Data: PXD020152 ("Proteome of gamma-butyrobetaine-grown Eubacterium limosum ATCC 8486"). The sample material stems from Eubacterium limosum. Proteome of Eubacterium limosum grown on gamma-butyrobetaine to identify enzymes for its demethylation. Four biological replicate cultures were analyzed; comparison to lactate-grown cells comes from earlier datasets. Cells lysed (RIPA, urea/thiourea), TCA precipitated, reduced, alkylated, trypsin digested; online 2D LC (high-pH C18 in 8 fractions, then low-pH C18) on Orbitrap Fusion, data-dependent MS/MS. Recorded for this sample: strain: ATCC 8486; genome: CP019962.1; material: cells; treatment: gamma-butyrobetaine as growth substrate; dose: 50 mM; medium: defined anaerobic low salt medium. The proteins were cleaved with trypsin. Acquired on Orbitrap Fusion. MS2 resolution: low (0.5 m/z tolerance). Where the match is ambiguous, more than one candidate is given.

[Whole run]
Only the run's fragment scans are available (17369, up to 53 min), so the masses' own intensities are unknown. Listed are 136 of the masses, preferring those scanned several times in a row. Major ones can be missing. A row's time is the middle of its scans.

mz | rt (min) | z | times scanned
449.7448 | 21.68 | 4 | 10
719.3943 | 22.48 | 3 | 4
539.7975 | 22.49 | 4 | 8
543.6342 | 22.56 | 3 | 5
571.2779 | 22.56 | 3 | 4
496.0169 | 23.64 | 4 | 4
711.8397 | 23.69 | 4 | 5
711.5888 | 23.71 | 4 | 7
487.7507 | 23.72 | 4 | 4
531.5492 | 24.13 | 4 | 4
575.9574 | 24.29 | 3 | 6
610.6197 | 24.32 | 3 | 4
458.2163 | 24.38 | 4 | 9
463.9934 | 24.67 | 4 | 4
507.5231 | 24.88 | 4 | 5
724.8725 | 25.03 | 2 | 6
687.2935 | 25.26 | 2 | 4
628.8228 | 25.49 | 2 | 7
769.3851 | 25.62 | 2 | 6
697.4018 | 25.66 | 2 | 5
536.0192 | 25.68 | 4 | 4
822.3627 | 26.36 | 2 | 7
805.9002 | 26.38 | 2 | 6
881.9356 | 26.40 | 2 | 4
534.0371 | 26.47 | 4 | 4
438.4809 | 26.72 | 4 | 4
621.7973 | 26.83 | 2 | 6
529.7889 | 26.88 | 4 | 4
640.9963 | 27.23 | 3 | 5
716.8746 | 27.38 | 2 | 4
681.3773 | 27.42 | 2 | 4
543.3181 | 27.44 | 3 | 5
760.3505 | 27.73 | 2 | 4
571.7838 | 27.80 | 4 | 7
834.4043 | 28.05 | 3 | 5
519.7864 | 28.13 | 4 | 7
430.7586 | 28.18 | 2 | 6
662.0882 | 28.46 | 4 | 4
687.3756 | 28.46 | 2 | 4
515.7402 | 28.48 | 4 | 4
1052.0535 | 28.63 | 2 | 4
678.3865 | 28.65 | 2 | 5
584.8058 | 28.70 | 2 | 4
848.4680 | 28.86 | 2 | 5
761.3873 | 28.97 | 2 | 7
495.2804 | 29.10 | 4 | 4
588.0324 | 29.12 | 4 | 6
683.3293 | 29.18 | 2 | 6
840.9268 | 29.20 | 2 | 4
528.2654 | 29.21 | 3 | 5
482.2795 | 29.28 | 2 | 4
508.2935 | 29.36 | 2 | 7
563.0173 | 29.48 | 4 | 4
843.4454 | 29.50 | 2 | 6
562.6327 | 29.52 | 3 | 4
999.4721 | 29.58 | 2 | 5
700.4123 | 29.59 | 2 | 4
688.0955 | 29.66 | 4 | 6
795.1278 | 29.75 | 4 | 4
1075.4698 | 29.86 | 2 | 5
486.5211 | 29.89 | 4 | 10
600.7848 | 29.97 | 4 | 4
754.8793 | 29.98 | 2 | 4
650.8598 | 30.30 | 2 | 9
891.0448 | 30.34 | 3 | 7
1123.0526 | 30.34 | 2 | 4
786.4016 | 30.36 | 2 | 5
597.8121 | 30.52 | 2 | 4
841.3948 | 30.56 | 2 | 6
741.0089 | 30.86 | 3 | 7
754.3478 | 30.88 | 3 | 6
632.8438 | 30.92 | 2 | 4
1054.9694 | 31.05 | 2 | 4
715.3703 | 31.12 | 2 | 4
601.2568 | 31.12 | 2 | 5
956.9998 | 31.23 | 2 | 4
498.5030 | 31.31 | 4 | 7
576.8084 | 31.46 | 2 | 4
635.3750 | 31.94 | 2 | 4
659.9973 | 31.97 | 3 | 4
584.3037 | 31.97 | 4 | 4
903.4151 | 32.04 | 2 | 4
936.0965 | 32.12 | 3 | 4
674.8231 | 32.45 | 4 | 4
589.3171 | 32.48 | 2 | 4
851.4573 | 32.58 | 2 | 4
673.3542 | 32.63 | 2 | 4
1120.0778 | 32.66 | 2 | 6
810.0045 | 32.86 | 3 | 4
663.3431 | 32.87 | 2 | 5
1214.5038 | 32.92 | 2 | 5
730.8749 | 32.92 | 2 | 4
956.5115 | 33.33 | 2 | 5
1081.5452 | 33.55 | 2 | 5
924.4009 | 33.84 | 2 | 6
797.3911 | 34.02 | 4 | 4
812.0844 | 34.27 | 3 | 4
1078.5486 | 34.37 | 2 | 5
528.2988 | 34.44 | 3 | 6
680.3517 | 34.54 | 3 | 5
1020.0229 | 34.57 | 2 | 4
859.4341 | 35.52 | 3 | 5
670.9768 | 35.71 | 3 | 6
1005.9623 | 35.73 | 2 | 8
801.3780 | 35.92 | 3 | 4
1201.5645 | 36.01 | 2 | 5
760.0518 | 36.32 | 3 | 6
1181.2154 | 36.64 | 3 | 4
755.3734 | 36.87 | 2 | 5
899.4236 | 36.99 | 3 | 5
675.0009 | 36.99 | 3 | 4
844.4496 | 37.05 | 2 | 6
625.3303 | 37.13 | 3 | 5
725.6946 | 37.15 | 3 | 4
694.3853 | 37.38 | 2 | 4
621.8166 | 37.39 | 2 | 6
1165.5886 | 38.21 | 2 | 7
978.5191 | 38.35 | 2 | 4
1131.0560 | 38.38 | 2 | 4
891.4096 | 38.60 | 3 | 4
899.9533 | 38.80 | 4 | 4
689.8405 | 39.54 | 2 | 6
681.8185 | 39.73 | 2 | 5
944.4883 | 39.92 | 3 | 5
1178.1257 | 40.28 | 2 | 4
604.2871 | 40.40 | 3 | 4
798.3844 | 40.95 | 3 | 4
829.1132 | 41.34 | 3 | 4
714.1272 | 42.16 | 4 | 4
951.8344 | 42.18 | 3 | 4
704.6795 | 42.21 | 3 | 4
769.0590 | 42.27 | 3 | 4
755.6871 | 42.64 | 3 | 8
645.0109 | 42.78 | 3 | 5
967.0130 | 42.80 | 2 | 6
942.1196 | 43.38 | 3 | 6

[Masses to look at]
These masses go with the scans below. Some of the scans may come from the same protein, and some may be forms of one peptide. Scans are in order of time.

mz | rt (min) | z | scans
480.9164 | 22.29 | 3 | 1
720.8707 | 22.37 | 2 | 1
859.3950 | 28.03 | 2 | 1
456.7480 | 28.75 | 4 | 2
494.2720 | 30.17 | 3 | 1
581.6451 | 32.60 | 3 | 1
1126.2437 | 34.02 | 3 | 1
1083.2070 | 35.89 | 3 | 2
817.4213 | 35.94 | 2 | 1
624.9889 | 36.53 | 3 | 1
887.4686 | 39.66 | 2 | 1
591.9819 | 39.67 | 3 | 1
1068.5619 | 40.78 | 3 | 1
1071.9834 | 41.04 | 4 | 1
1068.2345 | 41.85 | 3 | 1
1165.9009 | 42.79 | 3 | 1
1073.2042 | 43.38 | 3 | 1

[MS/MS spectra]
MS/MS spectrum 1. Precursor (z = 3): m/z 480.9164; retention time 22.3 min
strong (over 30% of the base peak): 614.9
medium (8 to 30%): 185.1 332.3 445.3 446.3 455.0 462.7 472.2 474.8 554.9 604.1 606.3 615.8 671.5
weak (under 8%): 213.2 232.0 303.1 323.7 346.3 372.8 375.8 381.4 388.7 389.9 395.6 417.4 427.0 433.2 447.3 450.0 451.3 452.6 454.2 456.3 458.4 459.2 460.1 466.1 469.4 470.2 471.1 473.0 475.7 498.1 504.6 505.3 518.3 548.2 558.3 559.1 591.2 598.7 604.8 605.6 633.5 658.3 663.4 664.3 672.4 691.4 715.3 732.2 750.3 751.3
Peaks accounted for: y5 433.2; y6 548.2; y7^2 332.3; y8 750.3; y11^2 558.3; y12^2 614.9; y13^2 671.5; b2 213.2; b6 691.4; b4-H2O 445.3; a2 185.1; y8 M+1 751.3
Best candidate: VILHEVSDDGAGTK [near certain, 99%]
From: DUF6440 family protein (B2M23_02315, A0A0U3EPL1)

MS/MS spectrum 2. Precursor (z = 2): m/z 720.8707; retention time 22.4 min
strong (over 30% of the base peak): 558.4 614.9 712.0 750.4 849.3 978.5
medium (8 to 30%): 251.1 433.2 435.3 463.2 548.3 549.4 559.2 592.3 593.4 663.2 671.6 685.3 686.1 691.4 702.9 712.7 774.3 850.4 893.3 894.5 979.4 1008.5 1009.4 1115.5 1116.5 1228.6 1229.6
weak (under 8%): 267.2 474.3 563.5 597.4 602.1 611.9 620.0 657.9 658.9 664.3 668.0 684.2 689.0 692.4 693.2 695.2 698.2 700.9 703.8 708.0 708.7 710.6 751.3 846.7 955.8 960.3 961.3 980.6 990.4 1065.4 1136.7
Same neutral mass as scan 1, in a different charge state and at about the same time. Shared peaks include that scan's b6, y5, y6, y8, y11^2, y12^2 and y13^2.
Peaks accounted for: y5 433.2; y6 548.3; y7 663.2; y8 750.4; y9 849.3; y10 978.5; y11 1115.5; y11^2 558.4; y12 1228.6; y12^2 614.9; y13^2 671.6; b4 463.2; b5 592.3; b6 691.4; b8 893.3; b9 1008.5; b10 1065.4; b11 1136.7; b9-H2O 990.4; a4 435.3; parent-H2O^2 712.0; b5 M+1 593.4; y7 M+1 664.3; b6 M+1 692.4; y8 M+1 751.3; y9 M+1 850.4; b8 M+1 894.5; y10 M+1 979.4; b9 M+1 1009.4; y12 M+1 1229.6
Best candidate: VILHEVSDDGAGTK [near certain, 99%]
From: DUF6440 family protein (B2M23_02315, A0A0U3EPL1)

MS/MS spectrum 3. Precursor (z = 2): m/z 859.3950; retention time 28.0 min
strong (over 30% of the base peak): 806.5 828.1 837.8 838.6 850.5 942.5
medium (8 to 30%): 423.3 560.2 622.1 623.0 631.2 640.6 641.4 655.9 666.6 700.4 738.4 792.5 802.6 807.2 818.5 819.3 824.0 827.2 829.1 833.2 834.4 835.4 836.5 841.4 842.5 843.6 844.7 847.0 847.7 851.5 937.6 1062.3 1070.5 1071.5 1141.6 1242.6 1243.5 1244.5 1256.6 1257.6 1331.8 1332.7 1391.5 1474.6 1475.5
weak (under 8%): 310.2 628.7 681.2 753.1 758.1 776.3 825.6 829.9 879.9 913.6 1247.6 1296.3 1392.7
Peaks accounted for: y2 310.2; y3 423.3; y5 700.4; y7 942.5; y8 1070.5; y9 1141.6; y10 1256.6; y10^2 628.7; y12 1474.6; b7 776.3; b5-NH3 560.2; b6-NH3 631.2; b12-NH3 1391.5; parent-H2O^2 850.5; y8 M+1 1071.5; y10 M+1 1257.6; b12-NH3 M+1 1392.7; y12 M+1 1475.5
Best candidate: QDFADAQNQYNIYK [near certain, 99%]
From: Uncharacterized protein (PTZ04_13840, A0ABT5UTR7)

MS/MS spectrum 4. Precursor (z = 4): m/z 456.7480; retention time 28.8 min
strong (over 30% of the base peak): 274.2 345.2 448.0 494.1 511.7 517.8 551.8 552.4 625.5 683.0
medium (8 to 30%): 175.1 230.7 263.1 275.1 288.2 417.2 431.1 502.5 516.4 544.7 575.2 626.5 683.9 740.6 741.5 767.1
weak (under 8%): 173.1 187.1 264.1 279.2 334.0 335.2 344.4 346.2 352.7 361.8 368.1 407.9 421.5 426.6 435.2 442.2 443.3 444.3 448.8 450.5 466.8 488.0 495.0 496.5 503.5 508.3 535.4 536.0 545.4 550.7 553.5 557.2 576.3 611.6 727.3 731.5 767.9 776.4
Peaks accounted for: y1 175.1; y2 274.2; y3 345.2; y4^2 230.7; y5 575.2; y5^2 288.2; y9^2 496.5; b8^2 466.8; b9^2 516.4; b10^2 551.8; b11^2 625.5; b12^2 683.0; b13^2 740.6; b13^3 494.1; b14^3 517.8; y4-H2O 442.2; y5-H2O 557.2; b14-H2O^2 767.1; b7^2 or b11^3 417.2; y5 M+1 576.3
Best candidate: LKLPEDHVVAFDDAVR [near certain, 99%]
From: Glutamate--tRNA ligase (gltX, A0AAC9QU11)

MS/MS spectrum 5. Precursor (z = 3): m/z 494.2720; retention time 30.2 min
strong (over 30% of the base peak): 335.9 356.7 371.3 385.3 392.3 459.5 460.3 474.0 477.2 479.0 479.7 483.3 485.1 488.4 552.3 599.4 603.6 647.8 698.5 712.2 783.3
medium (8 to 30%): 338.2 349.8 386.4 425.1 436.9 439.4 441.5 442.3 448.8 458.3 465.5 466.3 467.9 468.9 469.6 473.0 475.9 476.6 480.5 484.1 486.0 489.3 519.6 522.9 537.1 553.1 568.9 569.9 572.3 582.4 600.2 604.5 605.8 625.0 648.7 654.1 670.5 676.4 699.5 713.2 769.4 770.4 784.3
Peaks accounted for: y2 338.2; y4 552.3; y5 712.2; y6 783.3; y6^2 392.3; y10^2 603.6; b5 599.4; b6 698.5; b6^2 349.8; b7 769.4; b7^2 385.3; b8^2 465.5; b9^2 522.9; b10^2 572.3; b5-NH3 582.4; parent-H2O^3 488.4; y4 M+1 553.1; b5 M+1 600.2; b6 M+1 699.5; y5 M+1 713.2; y6 M+1 784.3
Best candidate: FKPLLVAC[+57.0215]DVYR [near certain, 99%]
From: Signal recognition particle protein (ffh, A0AAC9W485)

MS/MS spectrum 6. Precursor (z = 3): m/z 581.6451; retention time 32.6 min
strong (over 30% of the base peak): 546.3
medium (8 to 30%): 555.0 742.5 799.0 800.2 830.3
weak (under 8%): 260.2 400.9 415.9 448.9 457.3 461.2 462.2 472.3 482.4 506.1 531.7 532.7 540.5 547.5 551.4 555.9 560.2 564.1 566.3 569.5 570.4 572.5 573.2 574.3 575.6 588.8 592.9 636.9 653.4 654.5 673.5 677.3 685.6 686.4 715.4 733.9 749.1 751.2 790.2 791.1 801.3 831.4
Peaks accounted for: y2 260.2; y6 715.4; y7 830.3; b8^2 457.3; b10^2 572.5; b13^2 742.5; b14^2 799.0; y7 M+1 831.4
Best candidate: IEINTNDLDDQVLIK [very likely, 90%]
From: Glutamate--tRNA ligase (gltX, A0AAC9QU11)

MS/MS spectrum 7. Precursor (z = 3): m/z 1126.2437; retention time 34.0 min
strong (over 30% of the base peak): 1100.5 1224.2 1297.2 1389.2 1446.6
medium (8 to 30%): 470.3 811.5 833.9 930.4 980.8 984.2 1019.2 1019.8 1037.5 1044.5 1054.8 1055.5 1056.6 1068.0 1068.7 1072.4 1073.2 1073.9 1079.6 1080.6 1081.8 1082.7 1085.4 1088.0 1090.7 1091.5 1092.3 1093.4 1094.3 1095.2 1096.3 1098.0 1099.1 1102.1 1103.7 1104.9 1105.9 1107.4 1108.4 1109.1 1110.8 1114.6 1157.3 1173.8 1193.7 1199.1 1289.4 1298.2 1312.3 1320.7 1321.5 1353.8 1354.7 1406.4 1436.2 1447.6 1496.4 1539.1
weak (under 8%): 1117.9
Peaks accounted for: y25^2 1297.2; y26^2 1353.8; y27^2 1389.2; y28^2 1446.6; b9 930.4
Best candidate: AVQSVNALFTENDAGLAEGVAQNTGQISDSIKK isolated at M+1 [toss-up, 55%]
From: Uncharacterized protein (PTZ04_13840, A0ABT5UTR7), if the peptide is right

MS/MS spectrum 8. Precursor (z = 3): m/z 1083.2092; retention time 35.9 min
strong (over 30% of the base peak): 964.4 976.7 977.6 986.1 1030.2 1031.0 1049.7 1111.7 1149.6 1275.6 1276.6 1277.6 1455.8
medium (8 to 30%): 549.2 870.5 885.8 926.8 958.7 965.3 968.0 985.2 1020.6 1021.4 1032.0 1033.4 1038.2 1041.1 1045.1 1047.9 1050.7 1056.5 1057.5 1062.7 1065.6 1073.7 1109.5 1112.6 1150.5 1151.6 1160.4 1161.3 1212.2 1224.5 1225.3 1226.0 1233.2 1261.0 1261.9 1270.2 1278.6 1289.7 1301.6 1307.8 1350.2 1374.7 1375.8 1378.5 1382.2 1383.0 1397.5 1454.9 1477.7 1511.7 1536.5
Peaks accounted for: y5 549.2; y10 1062.7; y22^2 1109.5; y24^2 1233.2; y25^2 1289.7; y27^2 1382.2; b11 1160.4; b27^2 1350.2; b20-H2O^2 985.2; b21-H2O^2 1020.6
Best candidate: AVQSVNALFTENDAGLAEGVAQNTGQISDSIK [likely, 75%]
From: Uncharacterized protein (PTZ04_13840, A0ABT5UTR7), if the peptide is right

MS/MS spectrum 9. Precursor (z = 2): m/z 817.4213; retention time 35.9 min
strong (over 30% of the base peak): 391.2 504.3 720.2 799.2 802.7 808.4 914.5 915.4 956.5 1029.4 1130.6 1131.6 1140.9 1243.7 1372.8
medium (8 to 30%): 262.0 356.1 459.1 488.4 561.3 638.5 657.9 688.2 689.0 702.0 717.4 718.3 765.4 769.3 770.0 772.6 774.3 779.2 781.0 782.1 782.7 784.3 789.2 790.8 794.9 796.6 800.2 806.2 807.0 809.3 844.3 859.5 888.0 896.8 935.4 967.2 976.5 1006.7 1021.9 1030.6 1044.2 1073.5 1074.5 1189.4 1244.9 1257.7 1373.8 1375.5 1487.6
Peaks accounted for: y4 488.4; y8 914.5; y9 1029.4; y10 1130.6; y11 1243.7; y12 1372.8; b2 262.0; b3 391.2; b4 504.3; b6 720.2; parent-H2O^2 808.4; y9 M+1 1030.6; y10 M+1 1131.6; y11 M+1 1244.9; y12 M+1 1373.8
Best candidate: NFEITDPESLDILK [near certain, 99%]
From: Glutamate--tRNA ligase (gltX, A0AAC9QU11)

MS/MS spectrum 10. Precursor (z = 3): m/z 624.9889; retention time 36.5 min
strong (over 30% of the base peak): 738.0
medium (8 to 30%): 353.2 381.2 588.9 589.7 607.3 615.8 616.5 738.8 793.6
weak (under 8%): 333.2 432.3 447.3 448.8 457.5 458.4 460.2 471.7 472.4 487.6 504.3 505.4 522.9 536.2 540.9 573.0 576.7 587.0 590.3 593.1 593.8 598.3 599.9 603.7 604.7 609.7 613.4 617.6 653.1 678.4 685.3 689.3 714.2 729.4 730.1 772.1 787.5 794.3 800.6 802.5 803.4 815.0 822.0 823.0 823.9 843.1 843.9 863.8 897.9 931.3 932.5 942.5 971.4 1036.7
Peaks accounted for: y2 333.2; y3 447.3; y4 504.3; y7 802.5; y13^2 738.0; b9 942.5; b4-H2O 381.2
Best candidate: EVAVPADFIEINAGNWK [near certain, 99%]
From: Lipoprotein (B2M23_05380, A0AAC9W2G3)

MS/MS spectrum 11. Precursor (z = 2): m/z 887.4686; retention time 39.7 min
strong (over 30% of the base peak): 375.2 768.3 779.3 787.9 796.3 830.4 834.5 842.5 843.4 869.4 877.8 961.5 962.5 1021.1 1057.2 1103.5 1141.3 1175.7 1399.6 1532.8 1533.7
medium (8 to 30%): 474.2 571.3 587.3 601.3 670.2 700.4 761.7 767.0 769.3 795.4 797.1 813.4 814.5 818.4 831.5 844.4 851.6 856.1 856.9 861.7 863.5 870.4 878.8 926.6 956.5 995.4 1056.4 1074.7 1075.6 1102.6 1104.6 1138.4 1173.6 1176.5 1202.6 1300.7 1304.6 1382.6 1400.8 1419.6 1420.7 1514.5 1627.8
Peaks accounted for: y3 375.2; y4 474.2; y5 587.3; y7 830.4; y8 961.5; y9 1074.7; y10 1175.7; y11 1304.6; y12 1419.6; y13 1532.8; y13^2 767.0; b6 700.4; b7 813.4; b11 1300.7; b12 1399.6; b14 1627.8; b7-H2O 795.4; b12-NH3 1382.6; a5 571.3; b7 M+1 814.5; y7 M+1 831.5; y8 M+1 962.5; y9 M+1 1075.6; y10 M+1 1176.5; b12 M+1 1400.8; y12 M+1 1420.7; y13 M+1 1533.7
Best candidate: LQIDETLMNELVDLK [near certain, 99%]
From: Signal recognition particle protein (ffh, A0AAC9W485)

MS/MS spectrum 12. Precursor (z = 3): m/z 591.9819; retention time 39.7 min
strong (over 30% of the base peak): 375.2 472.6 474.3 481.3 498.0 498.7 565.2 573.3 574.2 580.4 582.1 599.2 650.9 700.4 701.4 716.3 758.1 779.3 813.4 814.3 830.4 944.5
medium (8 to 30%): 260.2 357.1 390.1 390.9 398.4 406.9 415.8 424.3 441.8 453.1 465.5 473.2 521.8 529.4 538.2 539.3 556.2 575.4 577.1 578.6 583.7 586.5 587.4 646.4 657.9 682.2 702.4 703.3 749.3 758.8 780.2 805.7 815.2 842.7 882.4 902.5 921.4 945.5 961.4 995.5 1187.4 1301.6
The same neutral mass as scan 11, at another charge and at about the same time. Recurring here: that scan's b7, y3, y4, y7 and y8.
Peaks accounted for: y2 260.2; y3 375.2; y4 474.3; y6 716.3; y7 830.4; y7^2 415.8; y8 961.4; y8^2 481.3; y9^2 538.2; b5 599.2; b7 813.4; b8 944.5; b8^2 472.6; b10 1187.4; b11^2 650.9; b13^2 758.1; y3-H2O 357.1; b4-NH3 453.1; b6-H2O 682.2; b7-H2O^2 398.4; b12^2 or b6 700.4; b8 M+1 945.5
Best candidate: LQIDETLMNELVDLK [near certain, 99%]
From: Signal recognition particle protein (ffh, A0AAC9W485)

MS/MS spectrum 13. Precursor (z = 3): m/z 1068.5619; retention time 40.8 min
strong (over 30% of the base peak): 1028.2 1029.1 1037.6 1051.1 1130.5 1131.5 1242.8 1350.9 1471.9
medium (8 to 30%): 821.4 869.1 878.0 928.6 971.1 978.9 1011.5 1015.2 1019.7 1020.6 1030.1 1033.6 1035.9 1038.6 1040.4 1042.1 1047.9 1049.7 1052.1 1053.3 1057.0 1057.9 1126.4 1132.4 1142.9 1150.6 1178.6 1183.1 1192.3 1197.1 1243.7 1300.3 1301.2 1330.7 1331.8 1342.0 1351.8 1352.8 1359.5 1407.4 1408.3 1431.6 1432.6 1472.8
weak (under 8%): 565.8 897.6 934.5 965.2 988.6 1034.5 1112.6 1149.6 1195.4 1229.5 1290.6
Peaks accounted for: y7 821.4; y8 934.5; y10 1130.5; y10^2 565.8; y11 1229.5; y12 1330.7; y22^2 1242.8; y23^2 1300.3; y24^2 1350.9; y25^2 1407.4; y26^2 1471.9; b18^2 1037.6; b21^2 1192.3; y10-H2O 1112.6; b16-H2O^2 or b8-H2O 928.6; y9 or b9 1033.6; y10 M+1 1131.5
Best candidate: NFEITDPESLDILKEETVPVLFN[+0.9840]ALVEK [very likely, 85%]
From: Glutamate--tRNA ligase (gltX, A0AAC9QU11)

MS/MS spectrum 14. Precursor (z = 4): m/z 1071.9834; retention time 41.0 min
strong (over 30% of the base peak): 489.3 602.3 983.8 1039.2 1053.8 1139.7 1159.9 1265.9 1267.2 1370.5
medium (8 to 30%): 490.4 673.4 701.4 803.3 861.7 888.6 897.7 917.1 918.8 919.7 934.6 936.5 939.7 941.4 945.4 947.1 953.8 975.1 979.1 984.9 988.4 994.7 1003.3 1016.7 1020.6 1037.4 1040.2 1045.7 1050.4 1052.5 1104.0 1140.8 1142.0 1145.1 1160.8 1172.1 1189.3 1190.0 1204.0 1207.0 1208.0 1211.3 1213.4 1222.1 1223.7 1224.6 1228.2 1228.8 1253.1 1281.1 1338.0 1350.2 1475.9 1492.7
Peaks accounted for: y4 489.3; y5 602.3; y6 673.4; y8 934.6; y16^2 918.8; y17^2 983.8; y19^2 1104.0; y20^2 1139.7; y21^2 1189.3; b7 701.4; b19^2 1003.3; b20^2 1039.2; b22^2 1159.9; b24^2 1281.1; y13-H2O or b28-H2O^2 1492.7; y4 M+1 490.4
Best candidate: NALSEDASSDAC[+57.0215]DEAQELVAQLENPDTQTDMNFAISQVR isolated at M+2 [very likely, 90%]
From: Uncharacterized protein (PTZ04_13840, A0ABT5UTR7)

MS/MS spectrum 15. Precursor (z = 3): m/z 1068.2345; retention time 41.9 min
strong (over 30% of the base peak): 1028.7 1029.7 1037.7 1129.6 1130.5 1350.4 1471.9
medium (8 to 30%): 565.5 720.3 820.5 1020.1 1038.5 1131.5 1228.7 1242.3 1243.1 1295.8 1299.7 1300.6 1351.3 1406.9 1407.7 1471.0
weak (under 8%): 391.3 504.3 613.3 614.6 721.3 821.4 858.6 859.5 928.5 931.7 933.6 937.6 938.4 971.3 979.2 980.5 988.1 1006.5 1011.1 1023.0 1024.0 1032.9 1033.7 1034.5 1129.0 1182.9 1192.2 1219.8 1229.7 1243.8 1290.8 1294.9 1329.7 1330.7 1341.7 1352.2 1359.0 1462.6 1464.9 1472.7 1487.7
Compared with scan 13, the neutral mass is about 0.98 Da lighter. Recurring here: that scan's b18^2, b21^2, y10^2 and y25^2.
Peaks accounted for: y7 820.5; y8 933.6; y10 1129.6; y10^2 565.5; y11 1228.7; y12 1329.7; y15^2 858.6; y22^2 1242.3; y23^2 1299.7; y24^2 1350.4; y25^2 1406.9; b3 391.3; b4 504.3; b6 720.3; b13 1487.7; b16^2 937.6; b17^2 988.1; b18^2 1037.7; b21^2 1192.2; y18-H2O^2 1020.1; b18-H2O^2 or y18^2 1028.7; b6 M+1 721.3; y7 M+1 821.4; y10 M+1 1130.5; y11 M+1 1229.7; y12 M+1 1330.7
Best candidate: NFEITDPESLDILKEETVPVLFNALVEK [near certain, 99%]
From: Glutamate--tRNA ligase (gltX, A0AAC9QU11)

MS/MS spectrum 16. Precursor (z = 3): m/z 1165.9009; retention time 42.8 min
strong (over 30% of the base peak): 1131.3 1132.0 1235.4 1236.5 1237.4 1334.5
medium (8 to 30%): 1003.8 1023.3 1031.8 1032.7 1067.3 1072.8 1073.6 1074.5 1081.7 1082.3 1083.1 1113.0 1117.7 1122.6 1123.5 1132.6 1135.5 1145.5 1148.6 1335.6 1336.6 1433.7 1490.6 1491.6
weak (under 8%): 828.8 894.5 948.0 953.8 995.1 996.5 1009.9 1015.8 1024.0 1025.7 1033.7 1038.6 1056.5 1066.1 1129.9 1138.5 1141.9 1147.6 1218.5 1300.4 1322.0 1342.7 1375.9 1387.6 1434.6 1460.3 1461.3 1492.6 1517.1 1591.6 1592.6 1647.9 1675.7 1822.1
Peaks accounted for: y9 1023.3; y10 1138.5; y11 1235.4; y12 1334.5; y13 1433.7; y15 1591.6; y21^2 1117.7; b19^2 1031.8; b20^2 1081.7; b21^2 1131.3; b27^2 1460.3; y11-NH3 1218.5; y19^2 or b18^2 1003.8; y14 or b13 1490.6; y11 M+1 1236.5; y12 M+1 1335.6; y13 M+1 1434.6; y15 M+1 1592.6
Best candidate: TRYEEGAVENLLDALMVTGVVPDEGLFEEDGK [very likely, 90%]
From: Glutamate--tRNA ligase (gltX, A0AAC9QU11)

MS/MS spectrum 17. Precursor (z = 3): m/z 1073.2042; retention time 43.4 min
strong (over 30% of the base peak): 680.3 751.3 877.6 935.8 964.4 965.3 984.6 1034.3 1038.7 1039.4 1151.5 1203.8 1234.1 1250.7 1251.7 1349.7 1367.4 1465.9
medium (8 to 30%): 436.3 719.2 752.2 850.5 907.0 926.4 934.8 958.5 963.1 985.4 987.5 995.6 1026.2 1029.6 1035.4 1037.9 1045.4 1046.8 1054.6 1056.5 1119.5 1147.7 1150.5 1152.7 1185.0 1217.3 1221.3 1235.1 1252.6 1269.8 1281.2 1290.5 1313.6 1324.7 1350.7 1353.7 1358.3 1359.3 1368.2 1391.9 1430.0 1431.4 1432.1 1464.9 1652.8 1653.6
Peaks accounted for: y3 436.3; y5 680.3; y6 751.3; y7 850.5; y8 964.4; y10 1150.5; y17^2 934.8; y18^2 984.6; y22^2 1203.8; y25^2 1367.4; y26^2 1432.1; b9 1038.7; b10 1151.5; b11 1250.7; b12 1349.7; b13 1464.9; b15 1652.8; b22^2 1185.0; b23^2 1234.1; b24^2 1269.8; b26^2 1391.9; y9-H2O 1045.4; y25-H2O^2 1358.3; b16^2 or y16^2 877.6; y19^2 or b19^2 1034.3; y6 M+1 752.2; y8 M+1 965.3; b10 M+1 1152.7; b11 M+1 1251.7; b12 M+1 1350.7
Best candidate: ELLEPTEILLVVDGMTGQESVNVADEFNR [near certain, 99%]
From: Signal recognition particle protein (ffh, A0AAC9W485)

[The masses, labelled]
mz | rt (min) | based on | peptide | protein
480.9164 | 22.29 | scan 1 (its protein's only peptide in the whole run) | VILHEVSDDGAGTK | DUF6440 family protein (A0A0U3EPL1) (rests on one peptide)
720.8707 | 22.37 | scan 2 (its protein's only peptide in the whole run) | VILHEVSDDGAGTK | DUF6440 family protein (A0A0U3EPL1) (rests on one peptide)
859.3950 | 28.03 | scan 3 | QDFADAQNQYNIYK | Uncharacterized protein (A0ABT5UTR7)
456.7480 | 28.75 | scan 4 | LKLPEDHVVAFDDAVR | gltX
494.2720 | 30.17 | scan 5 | FKPLLVAC[+57.0215]DVYR | ffh
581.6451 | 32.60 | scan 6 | IEINTNDLDDQVLIK | gltX
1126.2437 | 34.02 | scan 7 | AVQSVNALFTENDAGLAEGVAQNTGQISDSIKK isolated at M+1 (uncertain) | Uncharacterized protein (A0ABT5UTR7), if the peptide is right
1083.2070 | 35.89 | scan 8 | AVQSVNALFTENDAGLAEGVAQNTGQISDSIK (uncertain) | Uncharacterized protein (A0ABT5UTR7), if the peptide is right
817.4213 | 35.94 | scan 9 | NFEITDPESLDILK | gltX
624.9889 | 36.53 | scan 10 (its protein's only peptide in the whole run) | EVAVPADFIEINAGNWK | Lipoprotein (A0AAC9W2G3) (rests on one peptide)
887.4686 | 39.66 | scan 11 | LQIDETLMNELVDLK | ffh
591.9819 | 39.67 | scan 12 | LQIDETLMNELVDLK | ffh
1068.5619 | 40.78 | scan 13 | NFEITDPESLDILKEETVPVLFN[+0.9840]ALVEK | gltX
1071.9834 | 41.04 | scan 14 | NALSEDASSDAC[+57.0215]DEAQELVAQLENPDTQTDMNFAISQVR isolated at M+2 | Uncharacterized protein (A0ABT5UTR7)
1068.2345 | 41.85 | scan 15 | NFEITDPESLDILKEETVPVLFNALVEK | gltX
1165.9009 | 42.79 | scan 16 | TRYEEGAVENLLDALMVTGVVPDEGLFEEDGK | gltX
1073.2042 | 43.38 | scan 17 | ELLEPTEILLVVDGMTGQESVNVADEFNR | ffh

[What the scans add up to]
- Scans 3 and 14: 2 peptides of Uncharacterized protein (PTZ04_13840, A0ABT5UTR7). These scans cover residues 156-169 and 186-224 of its 286 residues. Scans 7 and 8 may belong here too.
- Scans 4, 6, 9, 13, 15 and 16: 5 peptides of Glutamate--tRNA ligase (gltX, A0AAC9QU11). These scans cover residues 46-77, 161-176, 179-193 and 393-420 of its 494 residues.
- Scans 5, 11, 12 and 17: 3 peptides of Signal recognition particle protein (ffh, A0AAC9W485). These scans cover residues 131-142 and 196-239 of its 448 residues.